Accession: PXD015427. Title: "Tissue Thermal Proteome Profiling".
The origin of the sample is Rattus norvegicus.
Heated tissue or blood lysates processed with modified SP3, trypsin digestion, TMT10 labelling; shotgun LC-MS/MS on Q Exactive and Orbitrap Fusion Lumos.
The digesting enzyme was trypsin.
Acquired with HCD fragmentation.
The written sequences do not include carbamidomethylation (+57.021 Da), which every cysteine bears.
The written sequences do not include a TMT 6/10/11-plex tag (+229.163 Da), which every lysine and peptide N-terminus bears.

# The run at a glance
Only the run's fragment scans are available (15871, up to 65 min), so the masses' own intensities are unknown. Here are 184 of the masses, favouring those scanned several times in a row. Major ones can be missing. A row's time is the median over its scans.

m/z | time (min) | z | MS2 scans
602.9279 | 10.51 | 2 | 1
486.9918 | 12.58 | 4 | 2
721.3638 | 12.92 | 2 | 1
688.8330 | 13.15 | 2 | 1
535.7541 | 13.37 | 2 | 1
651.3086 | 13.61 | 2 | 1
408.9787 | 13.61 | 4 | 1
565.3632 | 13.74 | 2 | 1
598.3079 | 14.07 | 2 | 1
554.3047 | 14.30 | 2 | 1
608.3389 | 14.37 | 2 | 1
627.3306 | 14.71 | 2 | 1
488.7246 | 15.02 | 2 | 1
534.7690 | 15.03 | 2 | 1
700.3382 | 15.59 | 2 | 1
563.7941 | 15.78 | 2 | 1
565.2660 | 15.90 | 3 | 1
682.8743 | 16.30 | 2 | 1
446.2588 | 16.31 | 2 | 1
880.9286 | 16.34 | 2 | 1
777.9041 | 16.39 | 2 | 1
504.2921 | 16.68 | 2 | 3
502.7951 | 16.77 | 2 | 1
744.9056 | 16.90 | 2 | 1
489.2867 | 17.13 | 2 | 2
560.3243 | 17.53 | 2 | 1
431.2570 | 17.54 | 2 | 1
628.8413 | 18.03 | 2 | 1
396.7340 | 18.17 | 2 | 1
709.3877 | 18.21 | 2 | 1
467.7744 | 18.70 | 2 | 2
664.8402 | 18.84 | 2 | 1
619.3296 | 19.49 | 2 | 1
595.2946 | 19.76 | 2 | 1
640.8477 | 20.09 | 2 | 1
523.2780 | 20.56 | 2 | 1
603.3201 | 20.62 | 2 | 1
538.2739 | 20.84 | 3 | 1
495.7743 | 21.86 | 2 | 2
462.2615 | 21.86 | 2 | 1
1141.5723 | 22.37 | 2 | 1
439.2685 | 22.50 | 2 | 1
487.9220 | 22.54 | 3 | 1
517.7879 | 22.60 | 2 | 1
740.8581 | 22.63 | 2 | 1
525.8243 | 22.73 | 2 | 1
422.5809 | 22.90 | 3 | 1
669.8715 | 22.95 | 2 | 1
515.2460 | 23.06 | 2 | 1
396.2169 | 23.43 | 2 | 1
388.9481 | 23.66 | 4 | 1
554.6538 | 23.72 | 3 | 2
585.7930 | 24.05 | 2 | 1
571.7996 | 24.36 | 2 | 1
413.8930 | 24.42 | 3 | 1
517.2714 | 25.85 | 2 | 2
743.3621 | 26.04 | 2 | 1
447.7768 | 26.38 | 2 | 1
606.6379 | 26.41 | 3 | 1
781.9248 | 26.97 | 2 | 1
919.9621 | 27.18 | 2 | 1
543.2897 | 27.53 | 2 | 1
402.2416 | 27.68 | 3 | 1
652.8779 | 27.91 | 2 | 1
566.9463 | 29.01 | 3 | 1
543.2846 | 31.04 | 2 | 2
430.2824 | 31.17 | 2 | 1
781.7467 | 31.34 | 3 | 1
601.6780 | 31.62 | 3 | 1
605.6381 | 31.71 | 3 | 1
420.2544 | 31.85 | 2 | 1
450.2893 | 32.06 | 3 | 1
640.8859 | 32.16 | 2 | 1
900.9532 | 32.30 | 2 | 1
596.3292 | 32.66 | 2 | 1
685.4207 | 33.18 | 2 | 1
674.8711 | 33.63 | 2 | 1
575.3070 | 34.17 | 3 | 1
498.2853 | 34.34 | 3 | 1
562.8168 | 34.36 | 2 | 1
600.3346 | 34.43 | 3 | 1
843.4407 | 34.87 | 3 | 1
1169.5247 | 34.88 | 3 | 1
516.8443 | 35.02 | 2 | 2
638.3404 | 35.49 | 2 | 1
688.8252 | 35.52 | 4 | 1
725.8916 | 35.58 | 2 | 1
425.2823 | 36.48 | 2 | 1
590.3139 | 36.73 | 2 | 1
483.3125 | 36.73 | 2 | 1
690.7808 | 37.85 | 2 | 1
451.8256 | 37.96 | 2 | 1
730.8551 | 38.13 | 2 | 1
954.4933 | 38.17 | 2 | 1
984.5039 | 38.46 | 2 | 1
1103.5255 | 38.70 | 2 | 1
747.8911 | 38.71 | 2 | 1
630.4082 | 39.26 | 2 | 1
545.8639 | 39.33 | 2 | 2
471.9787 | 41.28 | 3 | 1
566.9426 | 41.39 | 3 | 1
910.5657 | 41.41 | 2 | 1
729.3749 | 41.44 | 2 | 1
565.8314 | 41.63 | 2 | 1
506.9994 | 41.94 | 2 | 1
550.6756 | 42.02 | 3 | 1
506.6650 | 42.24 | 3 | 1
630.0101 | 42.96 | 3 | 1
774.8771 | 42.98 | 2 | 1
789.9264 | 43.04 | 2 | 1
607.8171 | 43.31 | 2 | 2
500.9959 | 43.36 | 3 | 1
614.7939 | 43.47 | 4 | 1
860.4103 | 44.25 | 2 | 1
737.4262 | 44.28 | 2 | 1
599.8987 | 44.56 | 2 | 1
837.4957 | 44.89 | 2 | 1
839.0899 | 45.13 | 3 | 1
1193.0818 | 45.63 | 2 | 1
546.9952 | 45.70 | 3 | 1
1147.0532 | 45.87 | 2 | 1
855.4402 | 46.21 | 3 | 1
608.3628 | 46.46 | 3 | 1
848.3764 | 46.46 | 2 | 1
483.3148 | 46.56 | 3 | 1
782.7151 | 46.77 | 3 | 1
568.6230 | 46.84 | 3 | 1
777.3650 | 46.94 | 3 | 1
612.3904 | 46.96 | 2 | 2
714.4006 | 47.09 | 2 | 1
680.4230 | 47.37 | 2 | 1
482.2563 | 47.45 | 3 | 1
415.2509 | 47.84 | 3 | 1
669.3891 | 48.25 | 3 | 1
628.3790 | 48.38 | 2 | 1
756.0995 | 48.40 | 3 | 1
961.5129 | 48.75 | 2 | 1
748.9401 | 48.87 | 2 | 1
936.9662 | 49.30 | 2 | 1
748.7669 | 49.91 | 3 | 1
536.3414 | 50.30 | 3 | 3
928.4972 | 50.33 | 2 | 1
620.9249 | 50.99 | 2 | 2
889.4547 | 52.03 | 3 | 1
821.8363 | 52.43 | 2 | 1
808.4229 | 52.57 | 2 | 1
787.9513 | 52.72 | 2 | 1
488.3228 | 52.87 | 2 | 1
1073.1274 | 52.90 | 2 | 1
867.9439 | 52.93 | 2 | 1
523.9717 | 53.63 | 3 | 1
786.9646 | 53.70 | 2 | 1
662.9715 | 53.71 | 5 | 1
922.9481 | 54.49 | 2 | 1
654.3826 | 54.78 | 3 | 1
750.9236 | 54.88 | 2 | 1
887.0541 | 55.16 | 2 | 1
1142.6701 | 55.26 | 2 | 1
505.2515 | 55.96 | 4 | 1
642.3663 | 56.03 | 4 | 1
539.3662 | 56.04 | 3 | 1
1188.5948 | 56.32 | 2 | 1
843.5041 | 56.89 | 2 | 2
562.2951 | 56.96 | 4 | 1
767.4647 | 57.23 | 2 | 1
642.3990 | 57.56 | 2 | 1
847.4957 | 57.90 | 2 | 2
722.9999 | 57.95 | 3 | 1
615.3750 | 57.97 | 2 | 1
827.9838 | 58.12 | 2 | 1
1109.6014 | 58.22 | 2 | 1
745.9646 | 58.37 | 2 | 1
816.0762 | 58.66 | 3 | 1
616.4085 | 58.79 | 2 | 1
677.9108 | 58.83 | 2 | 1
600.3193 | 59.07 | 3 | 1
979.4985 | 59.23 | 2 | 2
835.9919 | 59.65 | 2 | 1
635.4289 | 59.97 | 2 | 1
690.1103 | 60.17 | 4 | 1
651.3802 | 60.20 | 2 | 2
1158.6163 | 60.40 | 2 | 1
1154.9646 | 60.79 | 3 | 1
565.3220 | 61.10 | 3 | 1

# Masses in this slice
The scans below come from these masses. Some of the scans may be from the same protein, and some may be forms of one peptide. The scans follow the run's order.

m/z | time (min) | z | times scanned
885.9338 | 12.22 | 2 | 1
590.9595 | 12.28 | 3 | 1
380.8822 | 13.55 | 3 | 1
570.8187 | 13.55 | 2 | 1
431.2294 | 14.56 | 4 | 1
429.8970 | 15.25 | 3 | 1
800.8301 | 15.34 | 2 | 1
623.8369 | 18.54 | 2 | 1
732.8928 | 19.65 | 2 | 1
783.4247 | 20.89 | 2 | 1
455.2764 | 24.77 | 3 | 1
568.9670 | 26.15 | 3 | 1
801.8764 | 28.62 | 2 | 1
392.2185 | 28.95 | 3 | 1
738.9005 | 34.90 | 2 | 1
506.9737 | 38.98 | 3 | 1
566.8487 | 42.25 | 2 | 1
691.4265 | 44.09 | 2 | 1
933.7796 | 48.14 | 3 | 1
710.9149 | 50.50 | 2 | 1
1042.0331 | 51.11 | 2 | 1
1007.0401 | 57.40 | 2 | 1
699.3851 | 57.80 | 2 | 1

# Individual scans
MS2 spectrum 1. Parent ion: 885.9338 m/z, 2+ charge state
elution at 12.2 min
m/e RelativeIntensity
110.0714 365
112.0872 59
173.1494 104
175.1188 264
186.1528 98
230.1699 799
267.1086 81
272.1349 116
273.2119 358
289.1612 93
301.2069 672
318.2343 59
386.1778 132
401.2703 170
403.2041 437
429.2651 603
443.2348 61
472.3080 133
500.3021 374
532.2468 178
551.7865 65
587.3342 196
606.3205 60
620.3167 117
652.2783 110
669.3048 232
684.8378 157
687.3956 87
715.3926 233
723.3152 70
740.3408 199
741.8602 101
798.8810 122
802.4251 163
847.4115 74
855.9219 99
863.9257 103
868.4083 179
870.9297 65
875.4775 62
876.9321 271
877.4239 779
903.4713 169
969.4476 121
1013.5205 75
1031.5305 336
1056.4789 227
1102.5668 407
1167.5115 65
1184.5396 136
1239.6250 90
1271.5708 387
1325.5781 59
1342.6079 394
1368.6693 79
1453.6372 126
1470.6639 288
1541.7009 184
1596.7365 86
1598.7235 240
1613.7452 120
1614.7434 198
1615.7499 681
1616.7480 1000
Hits:
1. AQASQSTQAHENNR (99%)
Matched peaks: 175.1188 -> y1; 289.1612 -> y2; 403.2041 -> y3; 532.2468 -> y4; 669.3048 -> y5; 740.3408 -> y6; 868.4083 -> y7; 969.4476 -> y8; 1056.4789 -> y9; 1184.5396 -> y10; 1271.5708 -> y11; 1342.6079 -> y12; 1470.6639 -> y13; 301.2069 -> b1; 429.2651 -> b2; 500.3021 -> b3; 587.3342 -> b4; 715.3926 -> b5; 802.4251 -> b6; 903.4713 -> b7; 1031.5305 -> b8; 1102.5668 -> b9; 1239.6250 -> b10; 620.3167 -> b10^2; 1368.6693 -> b11; 684.8378 -> b11^2; 741.8602 -> b12^2; 798.8810 -> b13^2; 272.1349 -> y2-NH3; 386.1778 -> y3-NH3; 652.2783 -> y5-NH3; 723.3152 -> y6-NH3; 1167.5115 -> y10-NH3; 1325.5781 -> y12-NH3; 1453.6372 -> y13-NH3; 1013.5205 -> b8-H2O; 273.2119 -> a1; 401.2703 -> a2; 472.3080 -> a3; 687.3956 -> a5; 875.4775 -> a7; 876.9321 -> precursor-H2O^2; 877.4239 -> precursor-NH3^2; 267.1086 -> HE internal; 110.0714 -> imm(H); 112.0872 -> imm(R-NH3); 230.1699 -> whole tag

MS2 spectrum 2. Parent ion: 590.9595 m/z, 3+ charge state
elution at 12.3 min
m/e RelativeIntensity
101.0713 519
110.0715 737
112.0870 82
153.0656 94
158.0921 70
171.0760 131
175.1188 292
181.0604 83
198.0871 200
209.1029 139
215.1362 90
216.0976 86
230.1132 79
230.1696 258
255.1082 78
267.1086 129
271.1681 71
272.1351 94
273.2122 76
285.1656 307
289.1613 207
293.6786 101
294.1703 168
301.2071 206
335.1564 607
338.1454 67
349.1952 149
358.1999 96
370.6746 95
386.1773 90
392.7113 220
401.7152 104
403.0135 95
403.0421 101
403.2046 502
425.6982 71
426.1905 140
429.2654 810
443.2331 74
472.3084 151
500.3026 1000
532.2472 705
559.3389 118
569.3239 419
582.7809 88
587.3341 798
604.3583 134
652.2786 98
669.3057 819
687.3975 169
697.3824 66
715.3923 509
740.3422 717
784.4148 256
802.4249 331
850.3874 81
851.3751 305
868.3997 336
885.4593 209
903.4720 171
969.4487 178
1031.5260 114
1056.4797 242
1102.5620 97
The same neutral mass as scan 1, at another charge and at about the same time. Recurring here: that scan's y2, y3, y4, y5, y6, y7, y8 and y9.
Hits:
1. AQASQSTQAHENNR (99%)
Matched peaks: 175.1188 -> y1; 289.1613 -> y2; 403.2046 -> y3; 532.2472 -> y4; 669.3057 -> y5; 335.1564 -> y5^2; 740.3422 -> y6; 370.6746 -> y6^2; 868.3997 -> y7; 969.4487 -> y8; 1056.4797 -> y9; 301.2071 -> b1; 429.2654 -> b2; 500.3026 -> b3; 587.3341 -> b4; 715.3923 -> b5; 802.4249 -> b6; 903.4720 -> b7; 1031.5260 -> b8; 1102.5620 -> b9; 158.0921 -> y1-NH3; 272.1351 -> y2-NH3; 386.1773 -> y3-NH3; 652.2786 -> y5-NH3; 850.3874 -> y7-H2O; 851.3751 -> y7-NH3; 425.6982 -> y7-H2O^2; 426.1905 -> y7-NH3^2; 569.3239 -> b4-H2O; 697.3824 -> b5-H2O; 784.4148 -> b6-H2O; 885.4593 -> b7-H2O; 273.2122 -> a1; 472.3084 -> a3; 559.3389 -> a4; 687.3975 -> a5; 198.0871 -> SQ-H2O internal; 209.1029 -> AH internal; 216.0976 -> SQ internal; 230.1132 -> TQ internal; 267.1086 -> HE internal; 338.1454 -> AHE internal; 101.0713 -> imm(Q); 110.0715 -> imm(H); 112.0870 -> imm(R-NH3); 230.1696 -> whole tag

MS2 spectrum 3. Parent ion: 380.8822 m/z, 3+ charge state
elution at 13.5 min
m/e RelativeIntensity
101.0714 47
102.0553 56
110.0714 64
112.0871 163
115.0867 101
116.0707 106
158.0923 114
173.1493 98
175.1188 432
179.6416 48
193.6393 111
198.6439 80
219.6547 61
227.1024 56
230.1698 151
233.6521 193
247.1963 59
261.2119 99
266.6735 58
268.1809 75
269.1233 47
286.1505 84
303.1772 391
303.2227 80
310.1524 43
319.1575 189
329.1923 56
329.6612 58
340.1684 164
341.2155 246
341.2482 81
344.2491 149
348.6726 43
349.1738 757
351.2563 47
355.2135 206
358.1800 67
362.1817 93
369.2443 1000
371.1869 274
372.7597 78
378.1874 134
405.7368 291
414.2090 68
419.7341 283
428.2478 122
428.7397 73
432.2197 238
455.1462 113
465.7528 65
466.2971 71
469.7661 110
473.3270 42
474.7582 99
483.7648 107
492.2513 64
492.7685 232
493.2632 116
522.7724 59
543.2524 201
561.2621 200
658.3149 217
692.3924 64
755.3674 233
Hits:
1. RPPEEQR (99%)
Matched peaks: 175.1188 -> y1; 303.1772 -> y2; 432.2197 -> y3; 561.2621 -> y4; 658.3149 -> y5; 329.6612 -> y5^2; 755.3674 -> y6; 378.1874 -> y6^2; 193.6393 -> b1^2; 355.2135 -> b4^2; 419.7341 -> b5^2; 483.7648 -> b6^2; 158.0923 -> y1-NH3; 286.1505 -> y2-NH3; 414.2090 -> y3-H2O; 543.2524 -> y4-H2O; 466.2971 -> b2-NH3; 233.6521 -> b2-NH3^2; 692.3924 -> b4-NH3; 474.7582 -> b6-H2O^2; 101.0714 -> imm(Q); 102.0553 -> imm(E); 112.0871 -> imm(R-NH3); 230.1698 -> whole tag

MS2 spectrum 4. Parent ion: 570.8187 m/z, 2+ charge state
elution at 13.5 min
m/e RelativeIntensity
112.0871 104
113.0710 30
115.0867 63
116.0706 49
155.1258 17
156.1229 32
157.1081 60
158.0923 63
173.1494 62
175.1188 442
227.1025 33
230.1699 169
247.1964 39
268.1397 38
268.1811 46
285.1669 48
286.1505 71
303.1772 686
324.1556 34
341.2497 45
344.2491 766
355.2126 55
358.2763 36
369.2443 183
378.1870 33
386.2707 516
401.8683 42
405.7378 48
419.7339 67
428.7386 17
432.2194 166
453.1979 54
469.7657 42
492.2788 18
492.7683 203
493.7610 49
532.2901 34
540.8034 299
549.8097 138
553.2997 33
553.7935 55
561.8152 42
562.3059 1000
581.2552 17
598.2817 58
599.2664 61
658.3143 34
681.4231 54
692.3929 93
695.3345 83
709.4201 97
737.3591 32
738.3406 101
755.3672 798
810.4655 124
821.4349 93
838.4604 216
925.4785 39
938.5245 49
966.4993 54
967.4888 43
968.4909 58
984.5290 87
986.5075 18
The same neutral mass as scan 3, at another charge and at about the same time. The peaks in common include that scan's b4^2, b5^2, y1, y2, y3, y5, y6 and y6^2.
Hits:
1. RPPEEQR (98%)
Matched peaks: 175.1188 -> y1; 303.1772 -> y2; 432.2194 -> y3; 658.3143 -> y5; 755.3672 -> y6; 378.1870 -> y6^2; 386.2707 -> b1; 709.4201 -> b4; 355.2126 -> b4^2; 838.4604 -> b5; 419.7339 -> b5^2; 157.1081 -> y1-H2O; 158.0923 -> y1-NH3; 285.1669 -> y2-H2O; 286.1505 -> y2-NH3; 737.3591 -> y6-H2O; 738.3406 -> y6-NH3; 692.3929 -> b4-NH3; 821.4349 -> b5-NH3; 358.2763 -> a1; 681.4231 -> a4; 810.4655 -> a5; 561.8152 -> precursor-H2O^2; 562.3059 -> precursor-NH3^2; 227.1025 -> PE internal; 324.1556 -> PPE internal; 453.1979 -> PPEE internal; 581.2552 -> PPEEQ internal; 112.0871 -> imm(R-NH3); 230.1699 -> whole tag

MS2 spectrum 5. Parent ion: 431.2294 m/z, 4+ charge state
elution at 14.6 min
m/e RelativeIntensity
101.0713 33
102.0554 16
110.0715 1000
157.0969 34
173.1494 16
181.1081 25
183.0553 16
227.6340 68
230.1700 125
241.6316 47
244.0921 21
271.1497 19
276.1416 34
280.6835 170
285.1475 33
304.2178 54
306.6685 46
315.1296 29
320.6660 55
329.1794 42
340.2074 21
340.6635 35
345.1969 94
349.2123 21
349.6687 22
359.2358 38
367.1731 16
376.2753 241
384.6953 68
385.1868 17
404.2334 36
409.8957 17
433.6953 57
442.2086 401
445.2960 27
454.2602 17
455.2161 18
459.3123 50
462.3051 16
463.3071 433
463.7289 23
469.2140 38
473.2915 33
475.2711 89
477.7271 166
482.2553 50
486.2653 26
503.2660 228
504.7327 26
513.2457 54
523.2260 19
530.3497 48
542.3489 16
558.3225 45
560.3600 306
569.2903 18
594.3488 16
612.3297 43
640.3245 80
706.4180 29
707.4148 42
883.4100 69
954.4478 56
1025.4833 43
Hits:
1. DSAHQDAAHPSK (99%)
Matched peaks: 376.2753 -> y1; 463.3071 -> y2; 560.3600 -> y3; 280.6835 -> y3^2; 349.2123 -> y4^2; 345.1969 -> b1; 503.2660 -> b3; 640.3245 -> b4; 320.6660 -> b4^2; 384.6953 -> b5^2; 883.4100 -> b6; 442.2086 -> b6^2; 954.4478 -> b7; 477.7271 -> b7^2; 1025.4833 -> b8; 513.2457 -> b8^2; 445.2960 -> y2-H2O; 542.3489 -> y3-H2O; 340.2074 -> y4-H2O^2; 433.6953 -> b6-NH3^2; 469.2140 -> b7-NH3^2; 504.7327 -> b8-NH3^2; 404.2334 -> a2; 475.2711 -> a3; 612.3297 -> a4; 244.0921 -> QD internal; 315.1296 -> QDA internal; 101.0713 -> imm(Q); 110.0715 -> imm(H); 230.1700 -> whole tag

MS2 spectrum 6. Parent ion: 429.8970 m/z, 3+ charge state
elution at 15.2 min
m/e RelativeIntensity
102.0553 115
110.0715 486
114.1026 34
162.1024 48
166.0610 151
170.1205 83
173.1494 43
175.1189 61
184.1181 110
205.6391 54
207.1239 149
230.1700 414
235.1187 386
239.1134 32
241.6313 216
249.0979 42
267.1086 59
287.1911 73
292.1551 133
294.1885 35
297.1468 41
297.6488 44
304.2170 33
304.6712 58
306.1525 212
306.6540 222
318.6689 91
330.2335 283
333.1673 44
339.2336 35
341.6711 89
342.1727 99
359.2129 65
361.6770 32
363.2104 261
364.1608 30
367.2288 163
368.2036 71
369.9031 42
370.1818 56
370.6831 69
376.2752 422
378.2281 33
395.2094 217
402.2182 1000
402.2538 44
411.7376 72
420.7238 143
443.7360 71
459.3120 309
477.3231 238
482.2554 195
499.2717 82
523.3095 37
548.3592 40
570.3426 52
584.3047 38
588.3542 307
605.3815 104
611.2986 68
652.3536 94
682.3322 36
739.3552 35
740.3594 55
Hits:
1. GDPHEM(+15.99)K (99%)
Matched peaks: 376.2752 -> y1; 523.3095 -> y2; 652.3536 -> y3; 395.2094 -> y4^2; 443.7360 -> y5^2; 287.1911 -> b1; 402.2182 -> b2; 499.2717 -> b3; 318.6689 -> b4^2; 459.3120 -> y2-CH4SO; 588.3542 -> y3-CH4SO; 363.2104 -> y4-CH4SO^2; 411.7376 -> y5-CH4SO^2; 364.1608 -> PHE internal; 102.0553 -> imm(E); 110.0715 -> imm(H); 230.1700 -> whole tag
Probably mixed in: HDEAGATK, charge 3, m/z 429.57; its peaks: 477.3231 -> y2; 482.2554 -> b2; 548.3592 -> y3; 605.3815 -> y4; 611.2986 -> b3; 682.3322 -> b4; 739.3552 -> b5

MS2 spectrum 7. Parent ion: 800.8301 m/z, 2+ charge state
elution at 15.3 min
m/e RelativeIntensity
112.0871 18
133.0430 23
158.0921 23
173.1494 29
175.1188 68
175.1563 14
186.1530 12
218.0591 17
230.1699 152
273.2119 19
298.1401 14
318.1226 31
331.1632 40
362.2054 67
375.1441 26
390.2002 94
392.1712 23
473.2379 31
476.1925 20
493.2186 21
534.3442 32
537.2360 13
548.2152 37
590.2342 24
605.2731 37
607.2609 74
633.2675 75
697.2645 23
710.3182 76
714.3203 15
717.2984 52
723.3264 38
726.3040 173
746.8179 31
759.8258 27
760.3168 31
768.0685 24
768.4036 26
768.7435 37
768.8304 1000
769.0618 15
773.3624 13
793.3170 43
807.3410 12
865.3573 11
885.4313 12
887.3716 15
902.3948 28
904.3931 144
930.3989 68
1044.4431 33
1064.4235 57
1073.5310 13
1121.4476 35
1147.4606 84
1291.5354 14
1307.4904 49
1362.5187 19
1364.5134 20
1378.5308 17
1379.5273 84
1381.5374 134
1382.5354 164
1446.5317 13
Hits:
1. CM(+15.99)CPAENTGCR (99%)
Matched peaks: 175.1188 -> y1; 392.1712 -> y3; 493.2186 -> y4; 607.2609 -> y5; 807.3410 -> y7; 904.3931 -> y8; 1064.4235 -> y9; 390.2002 -> b1; 537.2360 -> b2; 697.2645 -> b3; 865.3573 -> b5; 158.0921 -> y1-NH3; 318.1226 -> y2-NH3; 375.1441 -> y3-NH3; 476.1925 -> y4-NH3; 590.2342 -> y5-NH3; 887.3716 -> y8-NH3; 1147.4606 -> y10-CH4SO; 473.2379 -> b2-CH4SO; 633.2675 -> b3-CH4SO; 930.3989 -> b6-CH4SO; 1044.4431 -> b7-CH4SO; 362.2054 -> a1; 768.8304 -> precursor-CH4SO^2; 298.1401 -> PAE internal; 112.0871 -> imm(R-NH3); 133.0430 -> imm(C(cam)); 230.1699 -> whole tag

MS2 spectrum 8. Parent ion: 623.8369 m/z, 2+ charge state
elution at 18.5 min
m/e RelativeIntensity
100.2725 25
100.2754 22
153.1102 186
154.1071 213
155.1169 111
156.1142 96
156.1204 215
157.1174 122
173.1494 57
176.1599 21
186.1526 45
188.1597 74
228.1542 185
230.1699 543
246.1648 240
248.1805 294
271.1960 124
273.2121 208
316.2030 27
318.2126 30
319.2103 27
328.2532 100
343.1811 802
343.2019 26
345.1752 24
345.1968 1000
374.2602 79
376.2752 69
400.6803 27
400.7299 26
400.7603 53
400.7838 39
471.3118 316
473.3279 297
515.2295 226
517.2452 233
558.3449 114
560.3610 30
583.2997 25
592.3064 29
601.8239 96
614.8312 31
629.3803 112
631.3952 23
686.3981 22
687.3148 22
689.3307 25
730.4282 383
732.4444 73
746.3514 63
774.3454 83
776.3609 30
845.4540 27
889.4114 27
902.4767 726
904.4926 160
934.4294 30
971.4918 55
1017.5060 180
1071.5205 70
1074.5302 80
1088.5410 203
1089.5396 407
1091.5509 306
Hits: unknown

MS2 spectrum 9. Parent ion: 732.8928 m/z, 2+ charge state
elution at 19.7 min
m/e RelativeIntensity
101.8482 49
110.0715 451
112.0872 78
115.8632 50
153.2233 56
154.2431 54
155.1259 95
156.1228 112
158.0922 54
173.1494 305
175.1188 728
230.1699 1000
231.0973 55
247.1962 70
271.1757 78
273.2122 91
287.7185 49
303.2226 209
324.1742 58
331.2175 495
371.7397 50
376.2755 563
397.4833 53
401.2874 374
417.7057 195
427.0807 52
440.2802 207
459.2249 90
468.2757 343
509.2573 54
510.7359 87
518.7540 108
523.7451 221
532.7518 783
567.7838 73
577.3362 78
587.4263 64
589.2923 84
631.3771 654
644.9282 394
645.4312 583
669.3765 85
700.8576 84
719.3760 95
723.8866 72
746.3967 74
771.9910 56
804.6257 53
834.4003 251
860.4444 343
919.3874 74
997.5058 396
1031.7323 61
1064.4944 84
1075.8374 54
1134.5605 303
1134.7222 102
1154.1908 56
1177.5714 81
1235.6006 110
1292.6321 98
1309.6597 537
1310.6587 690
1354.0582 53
Hits:
1. THHNDTELIR (99%)
Matched peaks: 175.1188 -> y1; 401.2874 -> y3; 631.3771 -> y5; 746.3967 -> y6; 860.4444 -> y7; 997.5058 -> y8; 1134.5605 -> y9; 567.7838 -> y9^2; 331.2175 -> b1; 468.2757 -> b2; 719.3760 -> b4; 834.4003 -> b5; 417.7057 -> b5^2; 1064.4944 -> b7; 532.7518 -> b7^2; 1177.5714 -> b8; 589.2923 -> b8^2; 158.0922 -> y1-NH3; 271.1757 -> y2-NH3; 459.2249 -> b6-H2O^2; 523.7451 -> b7-H2O^2; 303.2226 -> a1; 440.2802 -> a2; 577.3362 -> a3; 723.8866 -> precursor-H2O^2; 231.0973 -> TE internal; 110.0715 -> imm(H); 112.0872 -> imm(R-NH3); 230.1699 -> whole tag

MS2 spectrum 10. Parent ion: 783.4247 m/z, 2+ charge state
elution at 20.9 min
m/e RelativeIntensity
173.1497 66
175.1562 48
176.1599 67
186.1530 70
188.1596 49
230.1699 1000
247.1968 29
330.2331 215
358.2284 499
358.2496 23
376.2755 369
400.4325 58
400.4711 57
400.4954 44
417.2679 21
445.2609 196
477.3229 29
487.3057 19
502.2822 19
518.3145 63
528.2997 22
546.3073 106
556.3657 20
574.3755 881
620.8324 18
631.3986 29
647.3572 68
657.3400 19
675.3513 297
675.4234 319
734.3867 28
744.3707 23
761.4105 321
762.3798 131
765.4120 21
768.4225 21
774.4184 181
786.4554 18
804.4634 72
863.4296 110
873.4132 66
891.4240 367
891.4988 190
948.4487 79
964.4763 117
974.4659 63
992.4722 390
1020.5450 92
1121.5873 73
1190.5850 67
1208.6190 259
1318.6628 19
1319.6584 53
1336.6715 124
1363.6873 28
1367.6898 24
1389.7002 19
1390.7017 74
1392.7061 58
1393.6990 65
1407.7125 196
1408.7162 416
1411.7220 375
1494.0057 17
Hits:
1. QSTESETPTK (99%)
Matched peaks: 376.2755 -> y1; 477.3229 -> y2; 574.3755 -> y3; 675.4234 -> y4; 804.4634 -> y5; 891.4988 -> y6; 1020.5450 -> y7; 1121.5873 -> y8; 1208.6190 -> y9; 358.2284 -> b1; 445.2609 -> b2; 546.3073 -> b3; 675.3513 -> b4; 762.3798 -> b5; 891.4240 -> b6; 992.4722 -> b7; 556.3657 -> y3-H2O; 786.4554 -> y5-H2O; 528.2997 -> b3-H2O; 657.3400 -> b4-H2O; 744.3707 -> b5-H2O; 873.4132 -> b6-H2O; 974.4659 -> b7-H2O; 330.2331 -> a1; 417.2679 -> a2; 518.3145 -> a3; 647.3572 -> a4; 734.3867 -> a5; 863.4296 -> a6; 964.4763 -> a7; 774.4184 -> precursor-H2O^2; 230.1699 -> whole tag

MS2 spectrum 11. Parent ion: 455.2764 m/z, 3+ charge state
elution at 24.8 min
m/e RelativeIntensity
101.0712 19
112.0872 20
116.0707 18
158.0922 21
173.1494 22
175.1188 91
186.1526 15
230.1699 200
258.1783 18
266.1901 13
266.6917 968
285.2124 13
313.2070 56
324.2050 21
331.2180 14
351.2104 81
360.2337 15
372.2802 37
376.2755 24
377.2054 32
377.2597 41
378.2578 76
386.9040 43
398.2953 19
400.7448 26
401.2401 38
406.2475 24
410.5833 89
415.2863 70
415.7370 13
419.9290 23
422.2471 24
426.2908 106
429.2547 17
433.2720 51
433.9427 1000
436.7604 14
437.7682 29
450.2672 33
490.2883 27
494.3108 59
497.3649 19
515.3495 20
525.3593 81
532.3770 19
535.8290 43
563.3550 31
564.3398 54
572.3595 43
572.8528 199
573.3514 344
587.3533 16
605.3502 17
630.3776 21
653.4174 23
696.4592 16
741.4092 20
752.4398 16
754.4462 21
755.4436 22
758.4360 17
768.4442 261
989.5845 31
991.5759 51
Hits:
1. M(+15.99)LVQDKR (99%)
Matched peaks: 175.1188 -> y1; 532.3770 -> y2; 266.6917 -> y2^2; 324.2050 -> y3^2; 437.7682 -> y5^2; 494.3108 -> y6^2; 377.2054 -> b1; 490.2883 -> b2; 158.0922 -> y1-NH3; 515.3495 -> y2-NH3; 258.1783 -> y2-NH3^2; 630.3776 -> y3-NH3; 758.4360 -> y4-NH3; 429.2547 -> y5-NH3^2; 426.2908 -> b2-CH4SO; 525.3593 -> b3-CH4SO; 653.4174 -> b4-CH4SO; 768.4442 -> b5-CH4SO; 433.9427 -> precursor-CH4SO^3; 101.0712 -> imm(Q); 112.0872 -> imm(R-NH3); 230.1699 -> whole tag

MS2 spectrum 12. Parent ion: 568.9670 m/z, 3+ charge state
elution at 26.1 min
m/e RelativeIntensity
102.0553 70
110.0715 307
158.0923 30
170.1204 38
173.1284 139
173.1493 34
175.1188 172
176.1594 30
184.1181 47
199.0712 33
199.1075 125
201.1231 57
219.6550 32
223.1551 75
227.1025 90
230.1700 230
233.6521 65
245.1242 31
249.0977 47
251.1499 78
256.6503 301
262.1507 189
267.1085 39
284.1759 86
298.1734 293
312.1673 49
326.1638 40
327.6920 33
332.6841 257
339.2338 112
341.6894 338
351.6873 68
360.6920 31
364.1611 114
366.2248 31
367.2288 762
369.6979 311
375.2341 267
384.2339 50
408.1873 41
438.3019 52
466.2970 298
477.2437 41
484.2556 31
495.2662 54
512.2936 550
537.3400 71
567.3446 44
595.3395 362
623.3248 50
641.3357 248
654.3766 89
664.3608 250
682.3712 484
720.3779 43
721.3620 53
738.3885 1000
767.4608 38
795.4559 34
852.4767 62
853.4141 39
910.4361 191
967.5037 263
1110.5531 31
Hits:
1. HVESIGDPEHISR (99%)
Matched peaks: 175.1188 -> y1; 262.1507 -> y2; 375.2341 -> y3; 512.2936 -> y4; 256.6503 -> y4^2; 641.3357 -> y5; 738.3885 -> y6; 369.6979 -> y6^2; 853.4141 -> y7; 910.4361 -> y8; 1110.5531 -> y10; 367.2288 -> b1; 184.1181 -> b1^2; 466.2970 -> b2; 233.6521 -> b2^2; 595.3395 -> b3; 298.1734 -> b3^2; 682.3712 -> b4; 341.6894 -> b4^2; 795.4559 -> b5; 852.4767 -> b6; 967.5037 -> b7; 484.2556 -> b7^2; 158.0923 -> y1-NH3; 245.1242 -> y2-NH3; 495.2662 -> y4-NH3; 623.3248 -> y5-H2O; 312.1673 -> y5-H2O^2; 720.3779 -> y6-H2O; 721.3620 -> y6-NH3; 360.6920 -> y6-H2O^2; 664.3608 -> b4-H2O; 332.6841 -> b4-H2O^2; 339.2338 -> a1; 438.3019 -> a2; 567.3446 -> a3; 654.3766 -> a4; 767.4608 -> a5; 173.1284 -> SI-CO internal; 199.1075 -> PE-CO internal; 201.1231 -> SI internal; 223.1551 -> HI-CO internal; 227.1025 -> PE internal; 249.0977 -> EH-H2O internal; 251.1499 -> HI internal; 267.1085 -> EH internal; 364.1611 -> PEH internal; 477.2437 -> PEHI internal; 102.0553 -> imm(E); 110.0715 -> imm(H); 230.1700 -> whole tag

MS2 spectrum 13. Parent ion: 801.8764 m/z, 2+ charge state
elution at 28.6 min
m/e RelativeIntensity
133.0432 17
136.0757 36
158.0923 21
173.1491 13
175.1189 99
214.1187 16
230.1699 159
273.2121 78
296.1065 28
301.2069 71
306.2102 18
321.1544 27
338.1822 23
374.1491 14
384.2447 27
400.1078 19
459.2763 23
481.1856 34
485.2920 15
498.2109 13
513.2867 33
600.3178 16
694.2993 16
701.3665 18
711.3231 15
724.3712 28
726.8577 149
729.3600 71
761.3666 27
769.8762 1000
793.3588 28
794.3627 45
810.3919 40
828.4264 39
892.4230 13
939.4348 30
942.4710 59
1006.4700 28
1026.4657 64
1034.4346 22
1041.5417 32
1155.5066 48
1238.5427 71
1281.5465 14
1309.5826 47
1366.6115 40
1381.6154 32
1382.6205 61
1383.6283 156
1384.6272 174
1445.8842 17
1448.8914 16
Hits:
1. AM(+15.99)ESEVNVCYR (99%)
Matched peaks: 175.1189 -> y1; 338.1822 -> y2; 498.2109 -> y3; 711.3231 -> y5; 810.3919 -> y6; 939.4348 -> y7; 1026.4657 -> y8; 1155.5066 -> y9; 301.2069 -> b1; 793.3588 -> b5; 892.4230 -> b6; 1006.4700 -> b7; 158.0923 -> y1-NH3; 321.1544 -> y2-NH3; 481.1856 -> y3-NH3; 694.2993 -> y5-NH3; 1238.5427 -> y10-CH4SO; 384.2447 -> b2-CH4SO; 513.2867 -> b3-CH4SO; 600.3178 -> b4-CH4SO; 729.3600 -> b5-CH4SO; 828.4264 -> b6-CH4SO; 942.4710 -> b7-CH4SO; 1041.5417 -> b8-CH4SO; 273.2121 -> a1; 769.8762 -> precursor-CH4SO^2; 374.1491 -> NVC internal; 133.0432 -> imm(C(cam)); 136.0757 -> imm(Y); 230.1699 -> whole tag

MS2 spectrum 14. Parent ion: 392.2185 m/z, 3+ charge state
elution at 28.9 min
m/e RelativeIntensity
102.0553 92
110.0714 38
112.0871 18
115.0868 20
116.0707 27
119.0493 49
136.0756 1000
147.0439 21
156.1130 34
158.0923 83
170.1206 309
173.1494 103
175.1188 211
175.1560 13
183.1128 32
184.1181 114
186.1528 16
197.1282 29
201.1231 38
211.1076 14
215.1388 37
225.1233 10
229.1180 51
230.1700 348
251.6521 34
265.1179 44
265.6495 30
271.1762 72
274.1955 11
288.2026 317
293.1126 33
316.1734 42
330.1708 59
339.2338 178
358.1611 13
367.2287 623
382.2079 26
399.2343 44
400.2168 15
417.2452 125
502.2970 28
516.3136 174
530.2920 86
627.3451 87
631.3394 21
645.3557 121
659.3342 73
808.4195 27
Hits:
1. HYEVEIR (99%)
Matched peaks: 175.1188 -> y1; 288.2026 -> y2; 417.2452 -> y3; 516.3136 -> y4; 645.3557 -> y5; 808.4195 -> y6; 367.2287 -> b1; 184.1181 -> b1^2; 530.2920 -> b2; 265.6495 -> b2^2; 659.3342 -> b3; 330.1708 -> b3^2; 158.0923 -> y1-NH3; 271.1762 -> y2-NH3; 399.2343 -> y3-H2O; 400.2168 -> y3-NH3; 627.3451 -> y5-H2O; 339.2338 -> a1; 502.2970 -> a2; 631.3394 -> a3; 201.1231 -> EV-CO internal; 211.1076 -> EV-H2O internal; 229.1180 -> EV internal; 265.1179 -> YE-CO internal; 293.1126 -> YE internal; 358.1611 -> EVE internal; 102.0553 -> imm(E); 110.0714 -> imm(H); 112.0871 -> imm(R-NH3); 136.0756 -> imm(Y); 230.1700 -> whole tag

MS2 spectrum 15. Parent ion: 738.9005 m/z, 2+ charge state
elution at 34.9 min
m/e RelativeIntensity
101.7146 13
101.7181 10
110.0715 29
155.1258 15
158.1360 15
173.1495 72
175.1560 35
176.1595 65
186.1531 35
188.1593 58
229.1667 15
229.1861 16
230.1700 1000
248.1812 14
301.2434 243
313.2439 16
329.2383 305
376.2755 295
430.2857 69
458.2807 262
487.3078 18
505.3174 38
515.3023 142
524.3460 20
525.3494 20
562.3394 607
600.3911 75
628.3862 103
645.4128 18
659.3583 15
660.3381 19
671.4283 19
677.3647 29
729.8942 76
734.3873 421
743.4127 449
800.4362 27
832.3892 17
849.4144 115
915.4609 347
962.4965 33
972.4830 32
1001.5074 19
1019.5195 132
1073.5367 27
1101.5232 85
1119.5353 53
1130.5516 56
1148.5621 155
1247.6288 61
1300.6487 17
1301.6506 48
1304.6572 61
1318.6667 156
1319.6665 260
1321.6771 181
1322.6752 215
Hits:
1. VEGLDGDGEK (99%)
Matched peaks: 376.2755 -> y1; 505.3174 -> y2; 562.3394 -> y3; 677.3647 -> y4; 734.3873 -> y5; 849.4144 -> y6; 962.4965 -> y7; 1019.5195 -> y8; 1148.5621 -> y9; 329.2383 -> b1; 458.2807 -> b2; 515.3023 -> b3; 628.3862 -> b4; 743.4127 -> b5; 800.4362 -> b6; 915.4609 -> b7; 972.4830 -> b8; 1101.5232 -> b9; 659.3583 -> y4-H2O; 660.3381 -> y4-NH3; 832.3892 -> y6-NH3; 1001.5074 -> y8-H2O; 1130.5516 -> y9-H2O; 301.2434 -> a1; 430.2857 -> a2; 487.3078 -> a3; 600.3911 -> a4; 1073.5367 -> a9; 729.8942 -> precursor-H2O^2; 230.1700 -> whole tag

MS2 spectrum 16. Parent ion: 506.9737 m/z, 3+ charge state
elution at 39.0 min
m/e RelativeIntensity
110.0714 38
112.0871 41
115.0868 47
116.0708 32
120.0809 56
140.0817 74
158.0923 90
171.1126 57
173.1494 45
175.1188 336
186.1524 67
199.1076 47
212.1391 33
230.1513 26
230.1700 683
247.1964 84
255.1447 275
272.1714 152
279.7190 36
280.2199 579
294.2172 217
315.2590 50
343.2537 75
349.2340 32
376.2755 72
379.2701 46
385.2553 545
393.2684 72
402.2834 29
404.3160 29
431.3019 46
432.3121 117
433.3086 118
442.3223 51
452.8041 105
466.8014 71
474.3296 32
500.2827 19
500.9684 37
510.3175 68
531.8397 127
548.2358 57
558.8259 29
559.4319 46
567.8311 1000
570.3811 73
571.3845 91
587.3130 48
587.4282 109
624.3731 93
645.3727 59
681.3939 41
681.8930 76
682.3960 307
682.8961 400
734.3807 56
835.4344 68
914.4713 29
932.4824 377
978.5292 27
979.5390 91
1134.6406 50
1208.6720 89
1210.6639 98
Hits:
1. KPTFSDLPR (99%)
Matched peaks: 175.1188 -> y1; 272.1714 -> y2; 385.2553 -> y3; 500.2827 -> y4; 587.3130 -> y5; 734.3807 -> y6; 835.4344 -> y7; 932.4824 -> y8; 587.4282 -> b1; 294.2172 -> b1^2; 393.2684 -> b3^2; 466.8014 -> b4^2; 510.3175 -> b5^2; 567.8311 -> b6^2; 624.3731 -> b7^2; 158.0923 -> y1-NH3; 255.1447 -> y2-NH3; 914.4713 -> y8-H2O; 558.8259 -> b6-H2O^2; 559.4319 -> a1; 500.9684 -> precursor-H2O^3; 171.1126 -> PT-CO internal; 199.1076 -> PT internal; 548.2358 -> PTFSD internal; 112.0871 -> imm(R-NH3); 120.0809 -> imm(F); 230.1700 -> whole tag

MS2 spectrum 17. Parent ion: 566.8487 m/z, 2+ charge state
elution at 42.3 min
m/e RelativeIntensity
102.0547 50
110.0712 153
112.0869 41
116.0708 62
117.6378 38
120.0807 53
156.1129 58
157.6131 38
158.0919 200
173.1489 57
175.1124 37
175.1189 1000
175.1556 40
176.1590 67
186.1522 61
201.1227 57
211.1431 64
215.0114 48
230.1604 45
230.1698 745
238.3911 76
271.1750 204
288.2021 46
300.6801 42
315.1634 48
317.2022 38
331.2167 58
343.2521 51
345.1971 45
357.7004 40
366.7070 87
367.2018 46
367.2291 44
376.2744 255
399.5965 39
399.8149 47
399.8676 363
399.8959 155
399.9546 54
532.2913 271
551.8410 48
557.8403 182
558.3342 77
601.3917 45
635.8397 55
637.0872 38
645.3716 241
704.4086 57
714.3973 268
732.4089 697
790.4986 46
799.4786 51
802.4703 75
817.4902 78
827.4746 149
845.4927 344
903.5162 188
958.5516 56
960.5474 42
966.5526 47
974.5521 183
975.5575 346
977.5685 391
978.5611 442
Hits:
1. TNSLSLIR (95%)
Matched peaks: 175.1189 -> y1; 288.2021 -> y2; 601.3917 -> y5; 802.4703 -> y7; 331.2167 -> b1; 532.2913 -> b3; 645.3716 -> b4; 732.4089 -> b5; 845.4927 -> b6; 158.0919 -> y1-NH3; 271.1750 -> y2-NH3; 714.3973 -> b5-H2O; 827.4746 -> b6-H2O; 704.4086 -> a5; 817.4902 -> a6; 557.8403 -> precursor-H2O^2; 558.3342 -> precursor-NH3^2; 201.1227 -> SL internal; 315.1634 -> NSL internal; 112.0869 -> imm(R-NH3); 230.1698 -> whole tag

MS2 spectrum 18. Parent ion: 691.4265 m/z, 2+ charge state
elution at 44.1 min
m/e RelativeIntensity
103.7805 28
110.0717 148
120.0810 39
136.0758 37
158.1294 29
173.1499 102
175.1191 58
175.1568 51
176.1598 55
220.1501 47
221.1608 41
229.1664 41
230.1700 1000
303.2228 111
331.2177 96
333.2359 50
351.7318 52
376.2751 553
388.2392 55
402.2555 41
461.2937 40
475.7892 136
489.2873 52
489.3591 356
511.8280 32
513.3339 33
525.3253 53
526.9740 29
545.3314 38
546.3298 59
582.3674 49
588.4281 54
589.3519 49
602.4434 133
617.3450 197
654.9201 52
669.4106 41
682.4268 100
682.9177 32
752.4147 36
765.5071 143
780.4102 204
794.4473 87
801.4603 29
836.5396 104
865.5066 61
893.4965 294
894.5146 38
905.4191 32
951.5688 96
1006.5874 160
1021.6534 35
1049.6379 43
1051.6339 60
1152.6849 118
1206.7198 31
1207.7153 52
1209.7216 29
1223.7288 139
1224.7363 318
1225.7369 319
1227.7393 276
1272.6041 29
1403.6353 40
Hits:
1. TGTQYLLK (99%)
Matched peaks: 376.2751 -> y1; 489.3591 -> y2; 602.4434 -> y3; 765.5071 -> y4; 1051.6339 -> y7; 331.2177 -> b1; 388.2392 -> b2; 489.2873 -> b3; 617.3450 -> b4; 780.4102 -> b5; 893.4965 -> b6; 303.2228 -> a1; 461.2937 -> a3; 589.3519 -> a4; 752.4147 -> a5; 682.4268 -> precursor-H2O^2; 682.9177 -> precursor-NH3^2; 136.0758 -> imm(Y); 230.1700 -> whole tag

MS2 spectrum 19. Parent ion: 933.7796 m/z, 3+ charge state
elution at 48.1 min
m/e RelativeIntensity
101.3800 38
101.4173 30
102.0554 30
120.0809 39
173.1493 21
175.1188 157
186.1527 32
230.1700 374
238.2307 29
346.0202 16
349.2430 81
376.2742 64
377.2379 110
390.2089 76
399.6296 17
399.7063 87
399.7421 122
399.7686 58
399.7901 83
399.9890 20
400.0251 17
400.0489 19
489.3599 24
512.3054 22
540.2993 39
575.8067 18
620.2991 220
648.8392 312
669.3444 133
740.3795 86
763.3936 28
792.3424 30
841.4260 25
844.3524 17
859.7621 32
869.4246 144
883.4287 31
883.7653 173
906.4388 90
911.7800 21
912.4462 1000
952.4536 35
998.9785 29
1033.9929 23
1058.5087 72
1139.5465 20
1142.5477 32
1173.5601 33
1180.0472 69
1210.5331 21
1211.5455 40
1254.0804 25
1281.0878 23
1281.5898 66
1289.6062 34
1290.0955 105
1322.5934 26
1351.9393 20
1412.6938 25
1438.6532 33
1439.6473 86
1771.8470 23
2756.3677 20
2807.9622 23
Hits:
1. FYEAEM(+15.99)EELDFKGDTEQSR isolated at M+1 (99%)
Matched peaks: 175.1188 -> y1; 390.2089 -> y3; 620.2991 -> y5; 792.3424 -> y7; 648.8392 -> y9^2; 1211.5455 -> y18^2; 377.2379 -> b1; 540.2993 -> b2; 669.3444 -> b3; 740.3795 -> b4; 869.4246 -> b5; 883.4287 -> y13-NH3^2; 952.4536 -> b6-CH4SO; 1438.6532 -> b10-CH4SO; 349.2430 -> a1; 512.3054 -> a2; 841.4260 -> a5; 102.0554 -> imm(E); 120.0809 -> imm(F); 230.1700 -> whole tag; 1439.6473 -> b10-CH4SO iso1

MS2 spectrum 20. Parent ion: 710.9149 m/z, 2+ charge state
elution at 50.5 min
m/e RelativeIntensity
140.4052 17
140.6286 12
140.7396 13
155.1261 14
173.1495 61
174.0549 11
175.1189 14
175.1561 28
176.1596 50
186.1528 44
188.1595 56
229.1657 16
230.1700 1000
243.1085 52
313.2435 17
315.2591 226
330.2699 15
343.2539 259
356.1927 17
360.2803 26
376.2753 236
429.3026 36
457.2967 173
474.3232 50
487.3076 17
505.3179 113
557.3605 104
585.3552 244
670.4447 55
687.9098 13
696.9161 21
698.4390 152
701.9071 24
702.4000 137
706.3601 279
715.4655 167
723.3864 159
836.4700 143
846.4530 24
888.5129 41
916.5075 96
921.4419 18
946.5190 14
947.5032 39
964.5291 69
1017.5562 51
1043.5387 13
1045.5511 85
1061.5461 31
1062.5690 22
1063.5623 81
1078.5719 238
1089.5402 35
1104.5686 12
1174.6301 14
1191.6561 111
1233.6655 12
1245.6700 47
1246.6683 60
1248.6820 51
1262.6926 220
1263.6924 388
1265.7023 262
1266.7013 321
Hits:
1. LNQLW(+31.99)EK (90%)
Matched peaks: 376.2753 -> y1; 505.3179 -> y2; 723.3864 -> y3; 836.4700 -> y4; 964.5291 -> y5; 1078.5719 -> y6; 343.2539 -> b1; 457.2967 -> b2; 585.3552 -> b3; 698.4390 -> b4; 916.5075 -> b5; 1045.5511 -> b6; 487.3076 -> y2-H2O; 706.3601 -> y3-NH3; 946.5190 -> y5-H2O; 947.5032 -> y5-NH3; 1061.5461 -> y6-NH3; 315.2591 -> a1; 429.3026 -> a2; 557.3605 -> a3; 670.4447 -> a4; 888.5129 -> a5; 1017.5562 -> a6; 701.9071 -> precursor-H2O^2; 702.4000 -> precursor-NH3^2; 243.1085 -> NQ internal; 356.1927 -> NQL internal; 230.1700 -> whole tag

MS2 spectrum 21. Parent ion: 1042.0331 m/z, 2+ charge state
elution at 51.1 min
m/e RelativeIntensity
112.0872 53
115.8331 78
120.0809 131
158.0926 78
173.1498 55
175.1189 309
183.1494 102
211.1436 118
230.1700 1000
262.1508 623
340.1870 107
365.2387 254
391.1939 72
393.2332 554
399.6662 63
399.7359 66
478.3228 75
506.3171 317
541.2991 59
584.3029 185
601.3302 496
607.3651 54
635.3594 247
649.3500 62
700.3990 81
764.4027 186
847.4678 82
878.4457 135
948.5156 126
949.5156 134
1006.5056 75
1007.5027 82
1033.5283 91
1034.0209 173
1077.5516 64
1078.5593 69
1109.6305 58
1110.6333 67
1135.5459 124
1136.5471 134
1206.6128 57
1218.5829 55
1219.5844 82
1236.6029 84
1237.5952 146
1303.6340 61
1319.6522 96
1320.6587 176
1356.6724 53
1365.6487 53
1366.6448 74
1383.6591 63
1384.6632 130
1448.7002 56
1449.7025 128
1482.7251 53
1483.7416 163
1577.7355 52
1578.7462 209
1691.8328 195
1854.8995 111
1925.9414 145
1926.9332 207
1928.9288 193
Hits:
1. YLEENQETFVPLESR (99%)
Matched peaks: 175.1189 -> y1; 262.1508 -> y2; 391.1939 -> y3; 601.3302 -> y5; 700.3990 -> y6; 847.4678 -> y7; 948.5156 -> y8; 1077.5516 -> y9; 1319.6522 -> y11; 1448.7002 -> y12; 1577.7355 -> y13; 393.2332 -> b1; 506.3171 -> b2; 635.3594 -> b3; 764.4027 -> b4; 878.4457 -> b5; 1006.5056 -> b6; 1135.5459 -> b7; 1236.6029 -> b8; 1383.6591 -> b9; 1482.7251 -> b10; 158.0926 -> y1-NH3; 584.3029 -> y5-NH3; 1218.5829 -> b8-H2O; 1365.6487 -> b9-H2O; 1366.6448 -> b9-NH3; 365.2387 -> a1; 478.3228 -> a2; 607.3651 -> a3; 183.1494 -> PL-CO internal; 211.1436 -> PL internal; 340.1870 -> PLE internal; 112.0872 -> imm(R-NH3); 120.0809 -> imm(F); 230.1700 -> whole tag; 949.5156 -> y8 iso1; 1007.5027 -> b6 iso1; 1078.5593 -> y9 iso1; 1136.5471 -> b7 iso1; 1219.5844 -> b8-H2O iso1

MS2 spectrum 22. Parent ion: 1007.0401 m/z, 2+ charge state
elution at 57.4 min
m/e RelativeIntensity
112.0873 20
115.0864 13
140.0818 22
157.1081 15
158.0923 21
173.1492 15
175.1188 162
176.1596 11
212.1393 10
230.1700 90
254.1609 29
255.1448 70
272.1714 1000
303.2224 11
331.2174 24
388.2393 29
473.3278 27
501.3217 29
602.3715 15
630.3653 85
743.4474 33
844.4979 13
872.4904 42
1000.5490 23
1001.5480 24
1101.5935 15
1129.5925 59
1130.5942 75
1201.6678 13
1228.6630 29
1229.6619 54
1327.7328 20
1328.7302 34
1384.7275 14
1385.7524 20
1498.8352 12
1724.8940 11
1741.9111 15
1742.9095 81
Hits:
1. TGLELEQEVVGLEDPR (99%)
Matched peaks: 175.1188 -> y1; 272.1714 -> y2; 331.2174 -> b1; 388.2393 -> b2; 501.3217 -> b3; 630.3653 -> b4; 743.4474 -> b5; 872.4904 -> b6; 1000.5490 -> b7; 1129.5925 -> b8; 1228.6630 -> b9; 1327.7328 -> b10; 1741.9111 -> b14; 157.1081 -> y1-H2O; 158.0923 -> y1-NH3; 254.1609 -> y2-H2O; 255.1448 -> y2-NH3; 303.2224 -> a1; 473.3278 -> a3; 602.3715 -> a4; 844.4979 -> a6; 1101.5935 -> a8; 112.0873 -> imm(R-NH3); 230.1700 -> whole tag; 1001.5480 -> b7 iso1; 1130.5942 -> b8 iso1

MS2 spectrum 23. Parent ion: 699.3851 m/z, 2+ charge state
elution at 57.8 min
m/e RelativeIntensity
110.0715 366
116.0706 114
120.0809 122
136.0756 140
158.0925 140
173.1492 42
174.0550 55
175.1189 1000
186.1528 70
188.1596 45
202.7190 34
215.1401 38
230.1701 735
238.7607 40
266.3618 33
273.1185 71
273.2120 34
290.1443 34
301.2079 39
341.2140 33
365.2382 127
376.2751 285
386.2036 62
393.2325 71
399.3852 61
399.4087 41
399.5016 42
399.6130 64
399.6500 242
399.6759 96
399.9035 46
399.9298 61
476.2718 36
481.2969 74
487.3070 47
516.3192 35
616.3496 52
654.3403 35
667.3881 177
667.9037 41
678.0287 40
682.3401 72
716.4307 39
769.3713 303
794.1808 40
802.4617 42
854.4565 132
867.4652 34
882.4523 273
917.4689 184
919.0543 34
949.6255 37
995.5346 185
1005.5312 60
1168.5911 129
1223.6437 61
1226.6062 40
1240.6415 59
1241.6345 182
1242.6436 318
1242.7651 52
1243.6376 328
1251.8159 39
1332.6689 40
Hits:
1. YAW(+31.99)SILLDR (90%)
Matched peaks: 175.1189 -> y1; 290.1443 -> y2; 516.3192 -> y4; 716.4307 -> y6; 1005.5312 -> y8; 393.2325 -> b1; 682.3401 -> b3; 769.3713 -> b4; 882.4523 -> b5; 995.5346 -> b6; 1223.6437 -> b8; 158.0925 -> y1-NH3; 273.1185 -> y2-NH3; 386.2036 -> y3-NH3; 917.4689 -> y7-NH3; 365.2382 -> a1; 654.3403 -> a3; 854.4565 -> a5; 136.0756 -> imm(Y); 230.1701 -> whole tag

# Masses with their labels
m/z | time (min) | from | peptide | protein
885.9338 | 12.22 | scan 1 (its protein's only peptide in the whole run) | AQASQSTQAHENNR | Coro7 (rests on one peptide)
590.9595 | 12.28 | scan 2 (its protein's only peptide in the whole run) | AQASQSTQAHENNR | Coro7 (rests on one peptide)
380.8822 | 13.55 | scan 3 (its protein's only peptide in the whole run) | RPPEEQR | Elob (rests on one peptide)
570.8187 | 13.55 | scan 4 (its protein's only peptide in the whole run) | RPPEEQR | Elob (rests on one peptide)
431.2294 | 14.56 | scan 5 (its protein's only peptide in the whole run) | DSAHQDAAHPSK | Nhej1 (rests on one peptide)
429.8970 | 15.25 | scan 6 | GDPHEM(+15.99)K | Ndufa10
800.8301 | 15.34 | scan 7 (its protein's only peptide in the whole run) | CM(+15.99)CPAENTGCR | Fbln5 (rests on one peptide)
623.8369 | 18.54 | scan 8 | unlabelled | -
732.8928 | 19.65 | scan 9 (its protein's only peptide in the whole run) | THHNDTELIR | Gmps (rests on one peptide)
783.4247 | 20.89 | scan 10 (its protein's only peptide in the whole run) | QSTESETPTK | Gab1 (rests on one peptide)
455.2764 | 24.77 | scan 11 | M(+15.99)LVQDKR | Ndufa10
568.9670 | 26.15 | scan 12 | HVESIGDPEHISR | Lrpap1
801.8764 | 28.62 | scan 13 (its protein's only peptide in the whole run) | AM(+15.99)ESEVNVCYR | Thoc5 (rests on one peptide)
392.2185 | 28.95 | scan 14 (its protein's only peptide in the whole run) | HYEVEIR | Tecr (rests on one peptide)
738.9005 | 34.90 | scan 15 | VEGLDGDGEK | Lrpap1
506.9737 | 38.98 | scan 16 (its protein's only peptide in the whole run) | KPTFSDLPR | Sh3bp2 (rests on one peptide)
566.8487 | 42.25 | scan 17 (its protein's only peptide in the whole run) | TNSLSLIR | Hycc2 (rests on one peptide)
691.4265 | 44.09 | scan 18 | TGTQYLLK | Serpinb6a
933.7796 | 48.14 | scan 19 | FYEAEM(+15.99)EELDFKGDTEQSR isolated at M+1 | Serpinb6a
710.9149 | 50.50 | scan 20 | LNQLW(+31.99)EK | Lrpap1
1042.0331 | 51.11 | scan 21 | YLEENQETFVPLESR | Nes
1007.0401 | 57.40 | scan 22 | TGLELEQEVVGLEDPR | Nes
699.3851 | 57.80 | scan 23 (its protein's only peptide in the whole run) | YAW(+31.99)SILLDR | Dpp8 (rests on one peptide)

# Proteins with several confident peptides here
- Scans 6 and 11: 2 peptides of NADH dehydrogenase [ubiquinone] 1 alpha subcomplex subunit 10, mitochondrial (Ndufa10, Q561S0). These scans cover residues 222-228 and 296-302 of its 355 residues.
- Scans 12, 15 and 20: 3 peptides of Alpha-2-macroglobulin receptor-associated protein (Lrpap1, Q99068). These scans cover residues 62-68, 101-110 and 310-322 of its 360 residues.
- Scans 18 and 19: 2 peptides of Serpin B6 (Serpinb6a, A0ABK0LM84). These scans cover residues 148-155 and 179-197 of its 443 residues.
- Scans 21 and 22: 2 peptides of Nestin (Nes, P21263). These scans cover residues 882-896 and 1381-1396 of its 1893 residues.